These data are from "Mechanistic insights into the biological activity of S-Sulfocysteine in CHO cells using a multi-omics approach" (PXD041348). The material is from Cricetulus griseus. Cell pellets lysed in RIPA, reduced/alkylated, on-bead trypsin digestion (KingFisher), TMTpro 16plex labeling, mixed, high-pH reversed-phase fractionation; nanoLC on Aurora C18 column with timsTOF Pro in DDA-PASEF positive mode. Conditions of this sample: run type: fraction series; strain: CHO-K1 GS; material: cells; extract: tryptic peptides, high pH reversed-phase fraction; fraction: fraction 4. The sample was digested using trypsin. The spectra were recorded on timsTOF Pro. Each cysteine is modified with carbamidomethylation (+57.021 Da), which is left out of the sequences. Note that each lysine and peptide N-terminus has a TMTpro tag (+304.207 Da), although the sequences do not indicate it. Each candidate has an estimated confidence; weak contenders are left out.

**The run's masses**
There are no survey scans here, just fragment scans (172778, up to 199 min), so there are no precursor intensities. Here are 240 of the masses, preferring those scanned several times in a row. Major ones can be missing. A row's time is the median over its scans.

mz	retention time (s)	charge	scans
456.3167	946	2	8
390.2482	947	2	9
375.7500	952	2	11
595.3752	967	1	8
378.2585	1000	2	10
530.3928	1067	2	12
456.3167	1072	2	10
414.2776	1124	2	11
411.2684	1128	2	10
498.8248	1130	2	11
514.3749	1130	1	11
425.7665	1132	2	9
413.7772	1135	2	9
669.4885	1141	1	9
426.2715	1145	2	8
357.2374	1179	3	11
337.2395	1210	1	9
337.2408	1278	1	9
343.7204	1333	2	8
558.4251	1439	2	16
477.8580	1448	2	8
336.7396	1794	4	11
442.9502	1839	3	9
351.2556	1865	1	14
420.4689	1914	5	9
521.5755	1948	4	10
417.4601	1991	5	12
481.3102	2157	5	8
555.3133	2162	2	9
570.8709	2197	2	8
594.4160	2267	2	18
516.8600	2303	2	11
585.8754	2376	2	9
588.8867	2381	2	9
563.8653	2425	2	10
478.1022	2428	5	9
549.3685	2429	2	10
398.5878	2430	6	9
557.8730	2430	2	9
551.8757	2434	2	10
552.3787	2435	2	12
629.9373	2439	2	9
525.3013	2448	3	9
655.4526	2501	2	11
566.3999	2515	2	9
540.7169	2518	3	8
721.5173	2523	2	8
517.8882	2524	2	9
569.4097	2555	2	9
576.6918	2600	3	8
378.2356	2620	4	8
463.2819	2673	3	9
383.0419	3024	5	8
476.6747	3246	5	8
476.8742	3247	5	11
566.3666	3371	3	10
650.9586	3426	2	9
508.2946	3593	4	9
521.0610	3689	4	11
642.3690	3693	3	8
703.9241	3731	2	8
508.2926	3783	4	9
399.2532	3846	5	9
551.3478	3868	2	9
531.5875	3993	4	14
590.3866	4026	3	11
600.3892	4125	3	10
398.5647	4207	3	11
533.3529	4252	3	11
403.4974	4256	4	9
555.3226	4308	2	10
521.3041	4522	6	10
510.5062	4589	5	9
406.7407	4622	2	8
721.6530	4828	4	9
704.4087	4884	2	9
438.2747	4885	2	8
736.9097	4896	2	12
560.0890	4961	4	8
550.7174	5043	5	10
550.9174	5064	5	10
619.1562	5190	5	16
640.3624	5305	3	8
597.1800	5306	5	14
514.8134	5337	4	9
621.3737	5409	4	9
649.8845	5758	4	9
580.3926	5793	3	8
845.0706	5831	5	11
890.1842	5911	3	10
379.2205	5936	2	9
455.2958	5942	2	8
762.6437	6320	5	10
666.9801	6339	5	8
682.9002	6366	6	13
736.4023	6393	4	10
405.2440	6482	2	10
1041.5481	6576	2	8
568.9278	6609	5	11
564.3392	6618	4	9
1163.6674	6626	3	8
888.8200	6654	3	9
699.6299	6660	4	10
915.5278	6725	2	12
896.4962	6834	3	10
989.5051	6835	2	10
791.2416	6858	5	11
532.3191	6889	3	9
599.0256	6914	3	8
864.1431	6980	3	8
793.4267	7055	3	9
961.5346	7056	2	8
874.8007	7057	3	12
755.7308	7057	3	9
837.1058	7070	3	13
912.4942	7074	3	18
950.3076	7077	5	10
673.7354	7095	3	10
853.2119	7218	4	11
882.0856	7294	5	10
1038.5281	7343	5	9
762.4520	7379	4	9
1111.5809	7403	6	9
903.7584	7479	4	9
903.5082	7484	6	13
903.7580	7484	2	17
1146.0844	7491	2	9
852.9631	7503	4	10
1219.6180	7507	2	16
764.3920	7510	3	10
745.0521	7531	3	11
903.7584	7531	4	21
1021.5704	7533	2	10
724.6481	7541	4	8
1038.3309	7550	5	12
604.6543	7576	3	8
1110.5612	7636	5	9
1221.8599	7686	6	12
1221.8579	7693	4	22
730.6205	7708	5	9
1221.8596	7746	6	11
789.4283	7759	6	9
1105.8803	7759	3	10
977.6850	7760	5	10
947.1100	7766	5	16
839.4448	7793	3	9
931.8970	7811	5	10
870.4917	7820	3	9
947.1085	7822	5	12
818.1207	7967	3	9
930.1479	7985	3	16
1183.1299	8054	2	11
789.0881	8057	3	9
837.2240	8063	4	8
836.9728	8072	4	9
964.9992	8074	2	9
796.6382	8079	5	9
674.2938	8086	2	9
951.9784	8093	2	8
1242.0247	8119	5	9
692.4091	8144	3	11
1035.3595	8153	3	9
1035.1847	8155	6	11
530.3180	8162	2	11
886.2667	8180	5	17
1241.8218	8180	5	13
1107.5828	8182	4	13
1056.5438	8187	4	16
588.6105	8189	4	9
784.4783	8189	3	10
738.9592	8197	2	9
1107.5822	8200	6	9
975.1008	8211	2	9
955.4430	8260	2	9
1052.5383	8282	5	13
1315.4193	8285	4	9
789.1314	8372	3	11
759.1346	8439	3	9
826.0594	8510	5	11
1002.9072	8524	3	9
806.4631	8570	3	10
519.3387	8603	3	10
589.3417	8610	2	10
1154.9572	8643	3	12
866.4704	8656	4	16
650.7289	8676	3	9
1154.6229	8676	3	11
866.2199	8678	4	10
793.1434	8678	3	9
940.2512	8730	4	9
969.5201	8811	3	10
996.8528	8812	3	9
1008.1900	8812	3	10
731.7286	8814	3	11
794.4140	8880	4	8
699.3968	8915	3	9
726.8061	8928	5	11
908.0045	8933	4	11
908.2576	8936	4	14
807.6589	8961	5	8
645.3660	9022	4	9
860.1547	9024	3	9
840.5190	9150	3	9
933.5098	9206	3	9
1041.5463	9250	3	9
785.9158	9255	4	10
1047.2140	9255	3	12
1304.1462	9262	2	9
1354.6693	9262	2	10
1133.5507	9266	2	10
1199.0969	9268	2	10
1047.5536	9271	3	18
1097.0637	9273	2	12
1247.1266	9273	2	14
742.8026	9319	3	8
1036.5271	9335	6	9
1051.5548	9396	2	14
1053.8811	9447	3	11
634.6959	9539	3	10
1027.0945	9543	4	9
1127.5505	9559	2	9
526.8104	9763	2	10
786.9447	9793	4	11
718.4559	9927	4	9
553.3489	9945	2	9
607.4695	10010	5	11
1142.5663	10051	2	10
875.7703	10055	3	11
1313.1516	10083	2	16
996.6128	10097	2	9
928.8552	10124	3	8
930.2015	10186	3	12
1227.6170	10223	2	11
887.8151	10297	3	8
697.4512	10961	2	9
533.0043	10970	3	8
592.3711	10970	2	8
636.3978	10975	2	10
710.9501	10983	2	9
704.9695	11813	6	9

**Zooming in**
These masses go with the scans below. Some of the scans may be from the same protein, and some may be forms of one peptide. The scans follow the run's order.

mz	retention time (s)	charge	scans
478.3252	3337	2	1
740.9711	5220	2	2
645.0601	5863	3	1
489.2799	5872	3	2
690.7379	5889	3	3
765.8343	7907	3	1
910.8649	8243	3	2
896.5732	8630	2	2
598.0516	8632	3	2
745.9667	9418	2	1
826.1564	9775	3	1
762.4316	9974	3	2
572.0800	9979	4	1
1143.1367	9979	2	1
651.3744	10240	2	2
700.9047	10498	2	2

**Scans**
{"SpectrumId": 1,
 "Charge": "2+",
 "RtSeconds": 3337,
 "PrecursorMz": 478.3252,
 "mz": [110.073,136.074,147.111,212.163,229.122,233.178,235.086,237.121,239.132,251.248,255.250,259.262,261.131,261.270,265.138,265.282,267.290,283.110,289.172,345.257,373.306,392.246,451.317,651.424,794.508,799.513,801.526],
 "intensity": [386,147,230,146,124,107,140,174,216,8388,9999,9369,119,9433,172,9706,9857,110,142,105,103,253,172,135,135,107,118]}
Peak annotations: -
Top candidate: unidentified

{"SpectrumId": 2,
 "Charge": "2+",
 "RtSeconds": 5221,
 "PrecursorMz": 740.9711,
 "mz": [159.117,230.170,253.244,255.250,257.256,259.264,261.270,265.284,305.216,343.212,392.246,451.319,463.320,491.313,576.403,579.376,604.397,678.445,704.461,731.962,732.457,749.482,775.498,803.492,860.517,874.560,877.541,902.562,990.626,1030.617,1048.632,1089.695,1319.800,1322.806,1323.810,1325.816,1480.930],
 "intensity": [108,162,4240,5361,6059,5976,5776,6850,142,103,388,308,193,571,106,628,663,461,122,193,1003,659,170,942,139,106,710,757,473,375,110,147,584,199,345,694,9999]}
Peak annotations:
| m/z | ion |
|---|---|
| 451.319 | y1 |
| 579.376 | y2 |
| 678.445 | y3 |
| 749.482 | y4 |
| 877.541 | y5 |
| 990.626 | y6 |
| 1089.695 | y7 |
| 392.246 | b1 |
| 491.313 | b2 |
| 604.397 | b3 |
| 732.457 | b4 |
| 803.492 | b5 |
| 902.562 | b6 |
| 1030.617 | b7 |
| 860.517 | y5-NH3 |
| 463.320 | a2 |
| 576.403 | a3 |
| 704.461 | a4 |
| 775.498 | a5 |
| 874.560 | a6 |
| 731.962 | parent-H2O^2+ |
| 1480.930 | parent |
| 305.216 | cleaved tag |
Top candidate: SVIQAVQK
How sure: possible
Not ruled out: SVLQAVQK (possible)
From: Reticulon (LOC100752666, A0A8C2MJ08)

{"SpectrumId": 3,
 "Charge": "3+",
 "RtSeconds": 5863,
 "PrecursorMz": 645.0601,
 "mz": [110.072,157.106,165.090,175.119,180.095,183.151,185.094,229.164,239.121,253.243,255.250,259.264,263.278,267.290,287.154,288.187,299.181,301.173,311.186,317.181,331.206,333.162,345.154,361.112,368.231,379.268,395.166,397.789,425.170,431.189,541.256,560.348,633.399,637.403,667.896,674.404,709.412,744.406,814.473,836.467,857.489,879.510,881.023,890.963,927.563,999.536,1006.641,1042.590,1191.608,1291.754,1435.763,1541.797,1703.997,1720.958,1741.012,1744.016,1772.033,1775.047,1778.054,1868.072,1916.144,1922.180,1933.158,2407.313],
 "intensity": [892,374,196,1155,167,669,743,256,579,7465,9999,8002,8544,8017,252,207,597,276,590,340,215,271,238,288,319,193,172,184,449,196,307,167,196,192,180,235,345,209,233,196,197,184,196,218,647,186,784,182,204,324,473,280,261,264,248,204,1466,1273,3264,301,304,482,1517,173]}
Peak annotations:
| m/z | ion |
|---|---|
| 175.119 | y1 |
| 814.473 | y7 |
| 927.563 | y8 |
| 1042.590 | y9 |
| 560.348 | b5^2+ |
| 667.896 | b7^2+ |
| 368.231 | y3-NH3 |
| 709.412 | b8-H2O^2+ |
| 1933.158 | parent |
Top candidate: GKPDLNTTLPIR
How sure: probable
From: Methyl-CpG binding domain protein 2 (A0A8C2ML65)

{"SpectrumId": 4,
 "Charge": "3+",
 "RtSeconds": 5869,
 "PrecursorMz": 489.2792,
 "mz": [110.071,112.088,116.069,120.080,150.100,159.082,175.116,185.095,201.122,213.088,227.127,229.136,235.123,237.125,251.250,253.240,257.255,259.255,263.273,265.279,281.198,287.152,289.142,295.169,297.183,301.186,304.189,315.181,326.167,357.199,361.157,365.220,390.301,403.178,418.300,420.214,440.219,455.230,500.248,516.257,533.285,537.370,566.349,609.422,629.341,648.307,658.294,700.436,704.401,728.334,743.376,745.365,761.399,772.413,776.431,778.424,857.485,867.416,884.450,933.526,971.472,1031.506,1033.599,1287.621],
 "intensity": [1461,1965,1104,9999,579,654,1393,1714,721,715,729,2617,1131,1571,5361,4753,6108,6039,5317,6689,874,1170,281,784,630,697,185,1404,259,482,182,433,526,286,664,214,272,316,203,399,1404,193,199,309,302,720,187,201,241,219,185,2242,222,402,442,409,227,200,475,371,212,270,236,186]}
Peak annotations:
| m/z | ion |
|---|---|
| 175.116 | y1 |
| 533.285 | y4 |
| 648.307 | y5 |
| 745.365 | y6 |
| 418.300 | b1 |
| 403.178 | y3-NH3 |
| 516.257 | y4-NH3 |
| 728.334 | y6-NH3 |
| 884.450 | y7-NH3 |
| 1031.506 | y8-NH3 |
| 390.301 | a1 |
| 537.370 | a2 |
| 112.088 | imm. R-NH3 |
| 120.080 | imm. F |
Top candidate: LFRPDLNMR
How sure: confident
From: Branched-chain-amino-acid aminotransferase (Bcat1, A0A8C2M2P4)

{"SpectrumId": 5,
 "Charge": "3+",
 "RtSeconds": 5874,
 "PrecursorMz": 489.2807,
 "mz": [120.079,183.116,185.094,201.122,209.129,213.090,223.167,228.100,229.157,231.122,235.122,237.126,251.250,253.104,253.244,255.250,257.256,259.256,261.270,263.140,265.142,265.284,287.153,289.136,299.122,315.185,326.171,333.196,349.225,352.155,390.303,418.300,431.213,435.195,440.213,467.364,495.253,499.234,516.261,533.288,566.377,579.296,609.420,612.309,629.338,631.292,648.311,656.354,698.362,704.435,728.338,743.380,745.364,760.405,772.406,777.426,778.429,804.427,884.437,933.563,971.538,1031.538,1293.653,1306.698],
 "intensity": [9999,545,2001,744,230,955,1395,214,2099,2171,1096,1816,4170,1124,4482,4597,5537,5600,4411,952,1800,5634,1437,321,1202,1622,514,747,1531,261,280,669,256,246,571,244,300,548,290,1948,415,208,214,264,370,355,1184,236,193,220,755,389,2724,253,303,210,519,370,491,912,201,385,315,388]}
The same precursor as scan 4 and at about the same time. The peaks in common include scan 4's b1, y4, y5 and y6.
Peak annotations:
| m/z | ion |
|---|---|
| 533.288 | y4 |
| 648.311 | y5 |
| 745.364 | y6 |
| 418.300 | b1 |
| 933.563 | b5 |
| 289.136 | y2-NH3 |
| 516.261 | y4-NH3 |
| 631.292 | y5-NH3 |
| 728.338 | y6-NH3 |
| 884.437 | y7-NH3 |
| 704.435 | b3-NH3 |
| 390.303 | a1 |
| 326.171 | internal PDL |
| 440.213 | internal PDLN |
| 120.079 | imm. F |
Top candidate: LFRPDLNMR
How sure: confident
From: Branched-chain-amino-acid aminotransferase (Bcat1, A0A8C2M2P4)

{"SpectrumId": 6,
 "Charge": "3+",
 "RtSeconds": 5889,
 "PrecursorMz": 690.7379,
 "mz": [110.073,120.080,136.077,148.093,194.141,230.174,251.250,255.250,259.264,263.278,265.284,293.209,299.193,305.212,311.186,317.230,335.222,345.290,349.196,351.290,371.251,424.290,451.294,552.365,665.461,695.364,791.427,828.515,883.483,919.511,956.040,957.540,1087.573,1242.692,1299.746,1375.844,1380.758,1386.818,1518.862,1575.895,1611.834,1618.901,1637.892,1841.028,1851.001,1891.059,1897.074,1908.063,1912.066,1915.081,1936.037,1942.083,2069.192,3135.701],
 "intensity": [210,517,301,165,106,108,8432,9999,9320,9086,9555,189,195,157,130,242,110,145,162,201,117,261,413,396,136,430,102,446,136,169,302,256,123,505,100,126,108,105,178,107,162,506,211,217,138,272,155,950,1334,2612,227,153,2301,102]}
Peak annotations:
| m/z | ion |
|---|---|
| 552.365 | y2 |
| 665.461 | y3 |
| 828.515 | y4 |
| 1375.844 | y6 |
| 1618.901 | y9 |
| 695.364 | b4 |
| 1242.692 | b6 |
| 1518.862 | b8 |
| 424.290 | a1 |
| 120.080 | imm. F |
| 136.077 | imm. Y |
| 305.212 | cleaved tag |
Top candidate: FAGDKDYLTK
How sure: probable
From: Protein S100-A10 (H671_1g3382, A0A061IKI0)

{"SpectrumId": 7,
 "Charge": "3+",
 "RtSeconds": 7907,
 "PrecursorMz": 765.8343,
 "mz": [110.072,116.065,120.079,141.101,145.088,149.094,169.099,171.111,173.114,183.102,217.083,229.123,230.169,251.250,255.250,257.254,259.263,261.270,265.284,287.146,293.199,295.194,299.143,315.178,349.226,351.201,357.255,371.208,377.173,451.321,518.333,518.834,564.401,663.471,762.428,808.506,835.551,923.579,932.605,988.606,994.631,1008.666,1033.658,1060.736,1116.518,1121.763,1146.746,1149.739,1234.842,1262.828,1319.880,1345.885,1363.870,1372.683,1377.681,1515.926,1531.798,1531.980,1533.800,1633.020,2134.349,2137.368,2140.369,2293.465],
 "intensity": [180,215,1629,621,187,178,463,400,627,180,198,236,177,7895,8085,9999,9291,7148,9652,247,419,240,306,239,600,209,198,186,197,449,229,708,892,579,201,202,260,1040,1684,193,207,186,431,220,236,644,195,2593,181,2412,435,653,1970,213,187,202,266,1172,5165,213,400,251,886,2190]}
Peak annotations:
| m/z | ion |
|---|---|
| 451.321 | y1 |
| 564.401 | y2 |
| 663.471 | y3 |
| 835.551 | y5 |
| 932.605 | y6 |
| 1033.658 | y7 |
| 1146.746 | y8 |
| 923.579 | b3 |
| 518.834 | b4^2+ |
| 1149.739 | b5 |
| 1262.828 | b6 |
| 1363.870 | b7 |
| 1531.980 | b9 |
| 1633.020 | b10 |
| 1345.885 | b7-H2O |
| 808.506 | b10-NH3^2+ |
| 1234.842 | a6 |
Top candidate: AKDLIITPATVLK
How sure: confident
From: Branched-chain-amino-acid aminotransferase (Bcat1, A0A8C2M2P4)

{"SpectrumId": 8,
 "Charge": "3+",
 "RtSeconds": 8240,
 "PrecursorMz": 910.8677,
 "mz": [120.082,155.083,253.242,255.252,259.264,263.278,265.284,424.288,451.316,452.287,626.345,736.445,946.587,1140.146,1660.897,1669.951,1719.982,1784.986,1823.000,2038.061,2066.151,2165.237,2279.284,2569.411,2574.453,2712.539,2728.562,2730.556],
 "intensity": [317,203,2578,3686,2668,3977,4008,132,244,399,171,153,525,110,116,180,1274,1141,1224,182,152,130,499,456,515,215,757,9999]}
Peak annotations:
| m/z | ion |
|---|---|
| 451.316 | y1 |
| 736.445 | y4 |
| 946.587 | y6 |
| 2279.284 | y15 |
| 1140.146 | y15^2+ |
| 452.287 | b1 |
| 1669.951 | b9 |
| 1784.986 | b10 |
| 2066.151 | b13 |
| 2165.237 | b14 |
| 424.288 | a1 |
| 2730.556 | parent |
| 120.082 | imm. F |
Top candidate: FPGFLENQKDPLAVDK
How sure: likely
From: Protein S100-A10 (H671_1g3382, A0A061IKI0), if the peptide is right

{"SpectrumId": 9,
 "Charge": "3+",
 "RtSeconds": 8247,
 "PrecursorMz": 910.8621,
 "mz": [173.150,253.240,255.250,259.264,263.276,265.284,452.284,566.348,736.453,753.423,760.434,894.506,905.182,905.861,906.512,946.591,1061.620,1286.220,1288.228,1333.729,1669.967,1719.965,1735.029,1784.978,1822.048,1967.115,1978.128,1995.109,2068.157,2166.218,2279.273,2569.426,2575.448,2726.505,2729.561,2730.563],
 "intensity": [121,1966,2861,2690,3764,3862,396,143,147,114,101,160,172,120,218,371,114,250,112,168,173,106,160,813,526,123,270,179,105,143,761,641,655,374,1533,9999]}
Peak annotations:
| m/z | ion |
|---|---|
| 566.348 | y2 |
| 736.453 | y4 |
| 946.591 | y6 |
| 1061.620 | y7 |
| 1978.128 | y12 |
| 2279.273 | y15 |
| 760.434 | y15^3+ |
| 452.284 | b1 |
| 753.423 | b4 |
| 1669.967 | b9 |
| 1784.978 | b10 |
| 1995.109 | b12 |
| 1967.115 | a12 |
| 905.182 | parent-NH3^3+ |
| 2730.563 | parent |
Top candidate: FPGFLENQKDPLAVDK
How sure: likely
From: Protein S100-A10 (H671_1g3382, A0A061IKI0), if the peptide is right

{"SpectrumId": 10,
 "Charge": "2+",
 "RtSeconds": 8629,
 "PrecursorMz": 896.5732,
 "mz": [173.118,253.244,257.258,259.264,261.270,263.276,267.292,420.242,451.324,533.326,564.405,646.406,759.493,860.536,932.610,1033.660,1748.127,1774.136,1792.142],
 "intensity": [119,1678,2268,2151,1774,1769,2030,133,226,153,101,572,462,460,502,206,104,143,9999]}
Against scan 7, this peptide measures about 503.35 Da lighter. The peaks in common include that scan's y1, y2, y6 and y7. Moved by the same mass: scan 7's b6 to 759.493 (b4 here), b7 to 860.536 (b5 here).
Peak annotations:
| m/z | ion |
|---|---|
| 451.324 | y1 |
| 564.405 | y2 |
| 932.610 | y6 |
| 1033.660 | y7 |
| 420.242 | b1 |
| 533.326 | b2 |
| 646.406 | b3 |
| 759.493 | b4 |
| 860.536 | b5 |
| 1792.142 | parent |
Top candidate: DLIITPATVLK
How sure: probable
From: Branched-chain-amino-acid aminotransferase (Bcat1, A0A8C2M2P4)

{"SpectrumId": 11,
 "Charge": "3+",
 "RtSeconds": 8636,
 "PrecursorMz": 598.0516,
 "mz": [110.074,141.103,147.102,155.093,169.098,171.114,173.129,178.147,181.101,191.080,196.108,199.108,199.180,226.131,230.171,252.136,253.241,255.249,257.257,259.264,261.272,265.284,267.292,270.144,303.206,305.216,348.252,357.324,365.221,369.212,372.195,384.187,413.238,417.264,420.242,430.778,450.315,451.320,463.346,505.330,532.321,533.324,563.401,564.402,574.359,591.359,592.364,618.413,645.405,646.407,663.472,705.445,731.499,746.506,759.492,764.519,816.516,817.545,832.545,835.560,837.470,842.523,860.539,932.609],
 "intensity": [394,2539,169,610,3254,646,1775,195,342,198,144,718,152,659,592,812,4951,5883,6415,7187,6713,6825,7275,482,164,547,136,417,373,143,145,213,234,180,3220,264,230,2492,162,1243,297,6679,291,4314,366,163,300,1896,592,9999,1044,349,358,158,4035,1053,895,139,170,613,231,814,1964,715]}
The same neutral mass as scan 10, in a different charge state and at about the same time. The peaks in common include that scan's b1, b2, b3, b4, b5, y1, y2 and y6.
Peak annotations:
| m/z | ion |
|---|---|
| 451.320 | y1 |
| 564.402 | y2 |
| 663.472 | y3 |
| 764.519 | y4 |
| 835.560 | y5 |
| 932.609 | y6 |
| 420.242 | b1 |
| 533.324 | b2 |
| 646.407 | b3 |
| 759.492 | b4 |
| 860.539 | b5 |
| 746.506 | y4-H2O |
| 817.545 | y5-H2O |
| 842.523 | b5-H2O |
| 505.330 | a2 |
| 618.413 | a3 |
| 731.499 | a4 |
| 832.545 | a5 |
| 252.136 | internal TPA-H2O |
| 270.144 | internal TPA |
| 369.212 | internal PATV |
| 305.216 | cleaved tag |
Top candidate: DLIITPATVLK
How sure: confident
From: Branched-chain-amino-acid aminotransferase (Bcat1, A0A8C2M2P4)

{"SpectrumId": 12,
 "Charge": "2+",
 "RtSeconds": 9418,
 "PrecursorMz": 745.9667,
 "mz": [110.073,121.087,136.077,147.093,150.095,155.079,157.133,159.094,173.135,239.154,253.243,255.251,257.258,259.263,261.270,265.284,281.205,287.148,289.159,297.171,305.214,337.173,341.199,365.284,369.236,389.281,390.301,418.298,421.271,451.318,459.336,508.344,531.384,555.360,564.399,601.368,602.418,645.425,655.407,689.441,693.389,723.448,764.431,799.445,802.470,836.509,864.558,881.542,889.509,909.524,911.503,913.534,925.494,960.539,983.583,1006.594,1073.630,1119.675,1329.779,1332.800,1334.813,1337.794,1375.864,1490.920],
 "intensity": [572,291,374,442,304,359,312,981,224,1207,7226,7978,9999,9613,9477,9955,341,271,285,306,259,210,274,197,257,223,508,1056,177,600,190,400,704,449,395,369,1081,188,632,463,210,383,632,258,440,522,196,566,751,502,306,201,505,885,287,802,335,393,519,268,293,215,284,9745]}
Peak annotations:
| m/z | ion |
|---|---|
| 451.318 | y1 |
| 508.344 | y2 |
| 655.407 | y3 |
| 802.470 | y4 |
| 889.509 | y5 |
| 960.539 | y6 |
| 1073.630 | y7 |
| 418.298 | b1 |
| 531.384 | b2 |
| 602.418 | b3 |
| 689.441 | b4 |
| 836.509 | b5 |
| 983.583 | b6 |
| 390.301 | a1 |
| 1490.920 | parent |
| 305.214 | cleaved tag |
Top candidate: ILASFFGK
How sure: probable
From: Kynurenine--oxoglutarate transaminase 1 (Kyat1, A0A8C2N2L0)

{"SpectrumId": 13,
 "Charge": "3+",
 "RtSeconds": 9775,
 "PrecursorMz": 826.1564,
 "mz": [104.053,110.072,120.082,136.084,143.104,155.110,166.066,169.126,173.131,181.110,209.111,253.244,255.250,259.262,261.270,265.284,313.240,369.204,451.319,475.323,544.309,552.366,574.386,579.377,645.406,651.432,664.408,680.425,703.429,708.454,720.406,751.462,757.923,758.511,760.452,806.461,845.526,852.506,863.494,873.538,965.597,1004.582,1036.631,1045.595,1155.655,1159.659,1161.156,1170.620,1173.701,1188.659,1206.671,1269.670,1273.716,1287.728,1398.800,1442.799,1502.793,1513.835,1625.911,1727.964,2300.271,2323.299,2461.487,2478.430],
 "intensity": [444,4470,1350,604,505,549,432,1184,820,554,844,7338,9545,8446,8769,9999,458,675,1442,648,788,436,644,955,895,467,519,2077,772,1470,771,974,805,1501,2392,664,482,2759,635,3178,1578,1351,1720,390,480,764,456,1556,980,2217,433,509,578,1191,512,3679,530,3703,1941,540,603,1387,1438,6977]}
Peak annotations:
| m/z | ion |
|---|---|
| 451.319 | y1 |
| 579.377 | y2 |
| 475.323 | b2 |
| 574.386 | b3 |
| 758.511 | b5 |
| 1004.582 | b16-H2O^2+ |
| 110.072 | imm. H |
| 120.082 | imm. F |
Top candidate: GLVAIPVSIFFSQPHQK
How sure: probable
From: Kynurenine--oxoglutarate transaminase 1 (Kyat1, A0A8C2N2L0)

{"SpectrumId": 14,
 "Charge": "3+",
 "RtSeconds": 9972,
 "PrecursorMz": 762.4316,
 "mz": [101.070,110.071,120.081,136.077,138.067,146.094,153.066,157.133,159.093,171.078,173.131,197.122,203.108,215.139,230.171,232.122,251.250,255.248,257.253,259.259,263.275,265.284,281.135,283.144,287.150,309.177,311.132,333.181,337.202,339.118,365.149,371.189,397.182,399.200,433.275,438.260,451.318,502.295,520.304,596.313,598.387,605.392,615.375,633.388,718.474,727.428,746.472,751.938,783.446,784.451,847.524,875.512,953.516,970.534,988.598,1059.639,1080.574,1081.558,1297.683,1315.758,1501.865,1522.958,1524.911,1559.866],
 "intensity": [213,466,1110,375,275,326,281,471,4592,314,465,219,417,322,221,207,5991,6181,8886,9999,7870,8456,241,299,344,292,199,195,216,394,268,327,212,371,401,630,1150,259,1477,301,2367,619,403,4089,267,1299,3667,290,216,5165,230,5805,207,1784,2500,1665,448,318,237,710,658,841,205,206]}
Peak annotations:
| m/z | ion |
|---|---|
| 451.318 | y1 |
| 598.387 | y2 |
| 727.428 | y3 |
| 784.451 | y4 |
| 970.534 | y5 |
| 1297.683 | y8 |
| 433.275 | b1 |
| 520.304 | b2 |
| 633.388 | b3 |
| 746.472 | b4 |
| 875.512 | b5 |
| 988.598 | b6 |
| 1059.639 | b7 |
| 1315.758 | b9 |
| 1080.574 | y6-H2O |
| 1081.558 | y6-NH3 |
| 502.295 | b2-H2O |
| 615.375 | b3-H2O |
| 605.392 | a3 |
| 718.474 | a4 |
| 847.524 | a5 |
| 101.070 | imm. Q |
| 120.081 | imm. F |
| 159.093 | imm. W |
Top candidate: QSIIELAQQWGEFK
How sure: confident
From: Branched-chain-amino-acid aminotransferase (Bcat1, A0A8C2M2P4)

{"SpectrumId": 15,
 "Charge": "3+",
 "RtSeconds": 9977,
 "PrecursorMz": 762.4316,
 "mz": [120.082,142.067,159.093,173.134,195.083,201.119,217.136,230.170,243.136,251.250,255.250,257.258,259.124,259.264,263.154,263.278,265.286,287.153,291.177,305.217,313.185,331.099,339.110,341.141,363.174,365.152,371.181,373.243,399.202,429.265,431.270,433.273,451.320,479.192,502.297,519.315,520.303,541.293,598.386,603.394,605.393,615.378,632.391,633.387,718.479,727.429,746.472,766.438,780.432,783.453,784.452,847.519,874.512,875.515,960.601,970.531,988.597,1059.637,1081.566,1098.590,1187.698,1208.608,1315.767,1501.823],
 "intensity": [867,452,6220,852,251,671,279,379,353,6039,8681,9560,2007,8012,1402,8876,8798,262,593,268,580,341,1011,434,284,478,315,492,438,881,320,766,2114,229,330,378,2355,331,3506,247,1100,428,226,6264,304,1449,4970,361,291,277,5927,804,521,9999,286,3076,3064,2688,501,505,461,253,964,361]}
The same precursor as scan 14 and at about the same time. Recurring here: scan 14's b5, b6, b7, y1, y2, y3, y4 and y5.
Peak annotations:
| m/z | ion |
|---|---|
| 451.320 | y1 |
| 598.386 | y2 |
| 727.429 | y3 |
| 784.452 | y4 |
| 970.531 | y5 |
| 1098.590 | y6 |
| 433.273 | b1 |
| 520.303 | b2 |
| 633.387 | b3 |
| 746.472 | b4 |
| 875.515 | b5 |
| 988.597 | b6 |
| 1059.637 | b7 |
| 1187.698 | b8 |
| 1501.823 | b10 |
| 766.438 | y4-H2O |
| 1081.566 | y6-NH3 |
| 502.297 | b2-H2O |
| 615.378 | b3-H2O |
| 605.393 | a3 |
| 718.479 | a4 |
| 847.519 | a5 |
| 960.601 | a6 |
| 243.136 | internal IE |
| 313.185 | internal LAQ |
| 120.082 | imm. F |
| 159.093 | imm. W |
| 305.217 | cleaved tag |
Top candidate: QSIIELAQQWGEFK
How sure: confident
From: Branched-chain-amino-acid aminotransferase (Bcat1, A0A8C2M2P4)

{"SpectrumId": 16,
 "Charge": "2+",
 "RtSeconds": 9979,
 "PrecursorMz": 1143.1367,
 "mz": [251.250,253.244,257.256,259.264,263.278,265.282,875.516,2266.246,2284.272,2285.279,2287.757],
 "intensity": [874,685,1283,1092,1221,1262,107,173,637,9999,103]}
Peak annotations:
| m/z | ion |
|---|---|
| 875.516 | b5 |
| 2285.279 | parent |
Top candidate: QSIIELAQQWGEFK
How sure: possible
From: Branched-chain-amino-acid aminotransferase (Bcat1, A0A8C2M2P4), if the peptide is right

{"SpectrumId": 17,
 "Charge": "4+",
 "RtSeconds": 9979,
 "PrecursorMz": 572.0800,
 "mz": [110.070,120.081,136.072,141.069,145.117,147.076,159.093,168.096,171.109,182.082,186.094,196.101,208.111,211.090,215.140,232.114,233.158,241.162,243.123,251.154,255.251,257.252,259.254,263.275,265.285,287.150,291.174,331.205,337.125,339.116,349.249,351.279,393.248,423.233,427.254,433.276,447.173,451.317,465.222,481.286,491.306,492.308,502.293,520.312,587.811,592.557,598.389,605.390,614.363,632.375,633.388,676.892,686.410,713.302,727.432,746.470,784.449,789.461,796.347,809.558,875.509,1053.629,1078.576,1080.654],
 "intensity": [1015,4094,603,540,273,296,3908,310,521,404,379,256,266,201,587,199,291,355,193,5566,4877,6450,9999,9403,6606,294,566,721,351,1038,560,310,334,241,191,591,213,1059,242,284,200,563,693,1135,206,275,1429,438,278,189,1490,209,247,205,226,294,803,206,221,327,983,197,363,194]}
The same neutral mass as scan 14, in a different charge state and at about the same time. Recurring here: that scan's b2, b3, b4, b5, y1, y2, y3 and y4.
Peak annotations:
| m/z | ion |
|---|---|
| 451.317 | y1 |
| 598.389 | y2 |
| 727.432 | y3 |
| 784.449 | y4 |
| 433.276 | b1 |
| 520.312 | b2 |
| 633.388 | b3 |
| 746.470 | b4 |
| 875.509 | b5 |
| 502.293 | b2-H2O |
| 492.308 | a2 |
| 605.390 | a3 |
| 427.254 | internal IELA |
| 120.081 | imm. F |
| 159.093 | imm. W |
Top candidate: QSIIELAQQWGEFK
How sure: probable
From: Branched-chain-amino-acid aminotransferase (Bcat1, A0A8C2M2P4)

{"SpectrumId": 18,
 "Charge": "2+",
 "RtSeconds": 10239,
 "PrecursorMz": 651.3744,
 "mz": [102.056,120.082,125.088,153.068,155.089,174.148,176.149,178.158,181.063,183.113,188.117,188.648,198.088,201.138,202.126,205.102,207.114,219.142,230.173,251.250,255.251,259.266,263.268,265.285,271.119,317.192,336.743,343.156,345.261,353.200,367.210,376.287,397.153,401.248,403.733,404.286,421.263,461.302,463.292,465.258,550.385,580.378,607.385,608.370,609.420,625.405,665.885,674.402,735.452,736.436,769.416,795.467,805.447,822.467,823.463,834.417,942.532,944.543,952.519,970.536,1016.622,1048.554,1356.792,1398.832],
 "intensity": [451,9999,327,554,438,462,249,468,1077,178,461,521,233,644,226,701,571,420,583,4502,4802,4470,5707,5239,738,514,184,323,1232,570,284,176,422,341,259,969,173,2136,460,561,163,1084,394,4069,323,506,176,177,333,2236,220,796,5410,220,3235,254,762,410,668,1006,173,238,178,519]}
Peak annotations:
| m/z | ion |
|---|---|
| 404.286 | b1 |
| 461.302 | b2 |
| 608.370 | b3 |
| 736.436 | b4 |
| 823.463 | b5 |
| 970.536 | b6 |
| 805.447 | b5-H2O |
| 952.519 | b6-H2O |
| 376.287 | a1 |
| 580.378 | a3 |
| 795.467 | a5 |
| 120.082 | imm. F |
Top candidate: VGFQSFLSL
How sure: probable
From: Protein S100-A10 (H671_1g3382, A0A061IKI0)

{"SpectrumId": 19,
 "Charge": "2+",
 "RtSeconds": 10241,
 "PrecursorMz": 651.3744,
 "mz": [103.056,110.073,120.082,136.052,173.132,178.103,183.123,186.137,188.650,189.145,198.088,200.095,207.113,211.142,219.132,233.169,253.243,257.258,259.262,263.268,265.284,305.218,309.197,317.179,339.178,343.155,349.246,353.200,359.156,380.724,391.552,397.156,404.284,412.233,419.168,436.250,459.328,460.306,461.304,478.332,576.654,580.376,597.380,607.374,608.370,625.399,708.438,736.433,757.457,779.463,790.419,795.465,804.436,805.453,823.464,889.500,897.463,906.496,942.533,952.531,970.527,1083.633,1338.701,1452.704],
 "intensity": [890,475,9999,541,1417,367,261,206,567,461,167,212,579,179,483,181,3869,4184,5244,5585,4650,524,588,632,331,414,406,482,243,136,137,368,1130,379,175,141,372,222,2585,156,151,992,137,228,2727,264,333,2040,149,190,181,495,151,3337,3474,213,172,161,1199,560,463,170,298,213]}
Same precursor as scan 18 and at about the same time. The peaks in common include scan 18's b1, b2, b3, b4, b5 and b6.
Peak annotations:
| m/z | ion |
|---|---|
| 219.132 | y2 |
| 404.284 | b1 |
| 461.304 | b2 |
| 608.370 | b3 |
| 736.433 | b4 |
| 823.464 | b5 |
| 970.527 | b6 |
| 1083.633 | b7 |
| 805.453 | b5-H2O |
| 952.531 | b6-H2O |
| 580.376 | a3 |
| 708.438 | a4 |
| 795.465 | a5 |
| 942.533 | a6 |
| 120.082 | imm. F |
Top candidate: VGFQSFLSL
How sure: confident
From: Protein S100-A10 (H671_1g3382, A0A061IKI0)

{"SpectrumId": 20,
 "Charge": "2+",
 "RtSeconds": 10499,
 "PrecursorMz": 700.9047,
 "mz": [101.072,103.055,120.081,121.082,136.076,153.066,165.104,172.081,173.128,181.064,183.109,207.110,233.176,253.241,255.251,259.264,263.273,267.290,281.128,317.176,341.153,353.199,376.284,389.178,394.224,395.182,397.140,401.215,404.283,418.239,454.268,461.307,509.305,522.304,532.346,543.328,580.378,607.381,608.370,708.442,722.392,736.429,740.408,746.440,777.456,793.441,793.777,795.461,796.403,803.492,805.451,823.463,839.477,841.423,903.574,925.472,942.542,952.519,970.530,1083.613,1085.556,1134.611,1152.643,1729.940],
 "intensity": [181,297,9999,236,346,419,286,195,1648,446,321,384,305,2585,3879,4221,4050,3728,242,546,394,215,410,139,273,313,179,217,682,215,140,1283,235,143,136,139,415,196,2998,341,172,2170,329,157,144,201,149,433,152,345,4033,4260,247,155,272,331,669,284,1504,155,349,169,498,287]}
Against scan 18, this peptide measures about 99.06 Da heavier. The peaks in common include that scan's b1, b2, b3, b4, b5 and b6.
Peak annotations:
| m/z | ion |
|---|---|
| 793.441 | y7 |
| 404.283 | b1 |
| 461.307 | b2 |
| 608.370 | b3 |
| 736.429 | b4 |
| 823.463 | b5 |
| 970.530 | b6 |
| 1083.613 | b7 |
| 805.451 | b5-H2O |
| 952.519 | b6-H2O |
| 1152.643 | b8-H2O |
| 376.284 | a1 |
| 580.378 | a3 |
| 795.461 | a5 |
| 101.072 | imm. Q |
| 120.081 | imm. F |
Top candidate: VGFQSFLSLV
How sure: confident
From: Protein S100-A10 (H671_1g3382, A0A061IKI0)

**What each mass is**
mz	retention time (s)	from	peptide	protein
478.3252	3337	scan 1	unknown	-
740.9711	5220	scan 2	SVIQAVQK (I or L uncertain)	Reticulon (A0A8C2MJ08)
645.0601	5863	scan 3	GKPDLNTTLPIR	Methyl-CpG binding domain protein 2 (A0A8C2ML65)
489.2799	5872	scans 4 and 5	LFRPDLNMR	Bcat1
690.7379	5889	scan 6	FAGDKDYLTK	Protein S100-A10 (A0A061IKI0)
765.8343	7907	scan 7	AKDLIITPATVLK	Bcat1
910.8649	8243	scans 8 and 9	FPGFLENQKDPLAVDK (uncertain)	Protein S100-A10 (A0A061IKI0), if the peptide is right
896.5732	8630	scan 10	DLIITPATVLK	Bcat1
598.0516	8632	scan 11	DLIITPATVLK	Bcat1
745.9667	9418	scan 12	ILASFFGK	Kyat1
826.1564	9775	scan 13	GLVAIPVSIFFSQPHQK	Kyat1
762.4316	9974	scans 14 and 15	QSIIELAQQWGEFK	Bcat1
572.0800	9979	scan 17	QSIIELAQQWGEFK	Bcat1
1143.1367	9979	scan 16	QSIIELAQQWGEFK (uncertain)	Bcat1, if the peptide is right
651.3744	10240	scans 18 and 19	VGFQSFLSL	Protein S100-A10 (A0A061IKI0)
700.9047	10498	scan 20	VGFQSFLSLV	Protein S100-A10 (A0A061IKI0)

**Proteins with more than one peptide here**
- Scans 4, 5, 7, 10, 11, 14, 15 and 17: 4 peptides of Branched-chain-amino-acid aminotransferase (Bcat1, A0A8C2M2P4). These scans cover residues 87-99, 170-178 and 352-365 of its 446 residues. Scan 16 may belong here too.
- Scans 6, 18, 19 and 20: 3 peptides of Protein S100-A10 (H671_1g3382, A0A061IKI0). These scans cover residues 71-80 and 119-128 of its 187 residues. Scans 8 and 9 may belong here too.
- Scans 12 and 13: 2 peptides of Kynurenine--oxoglutarate transaminase 1 (Kyat1, A0A8C2N2L0). These scans cover residues 109-116 and 409-425 of its 458 residues.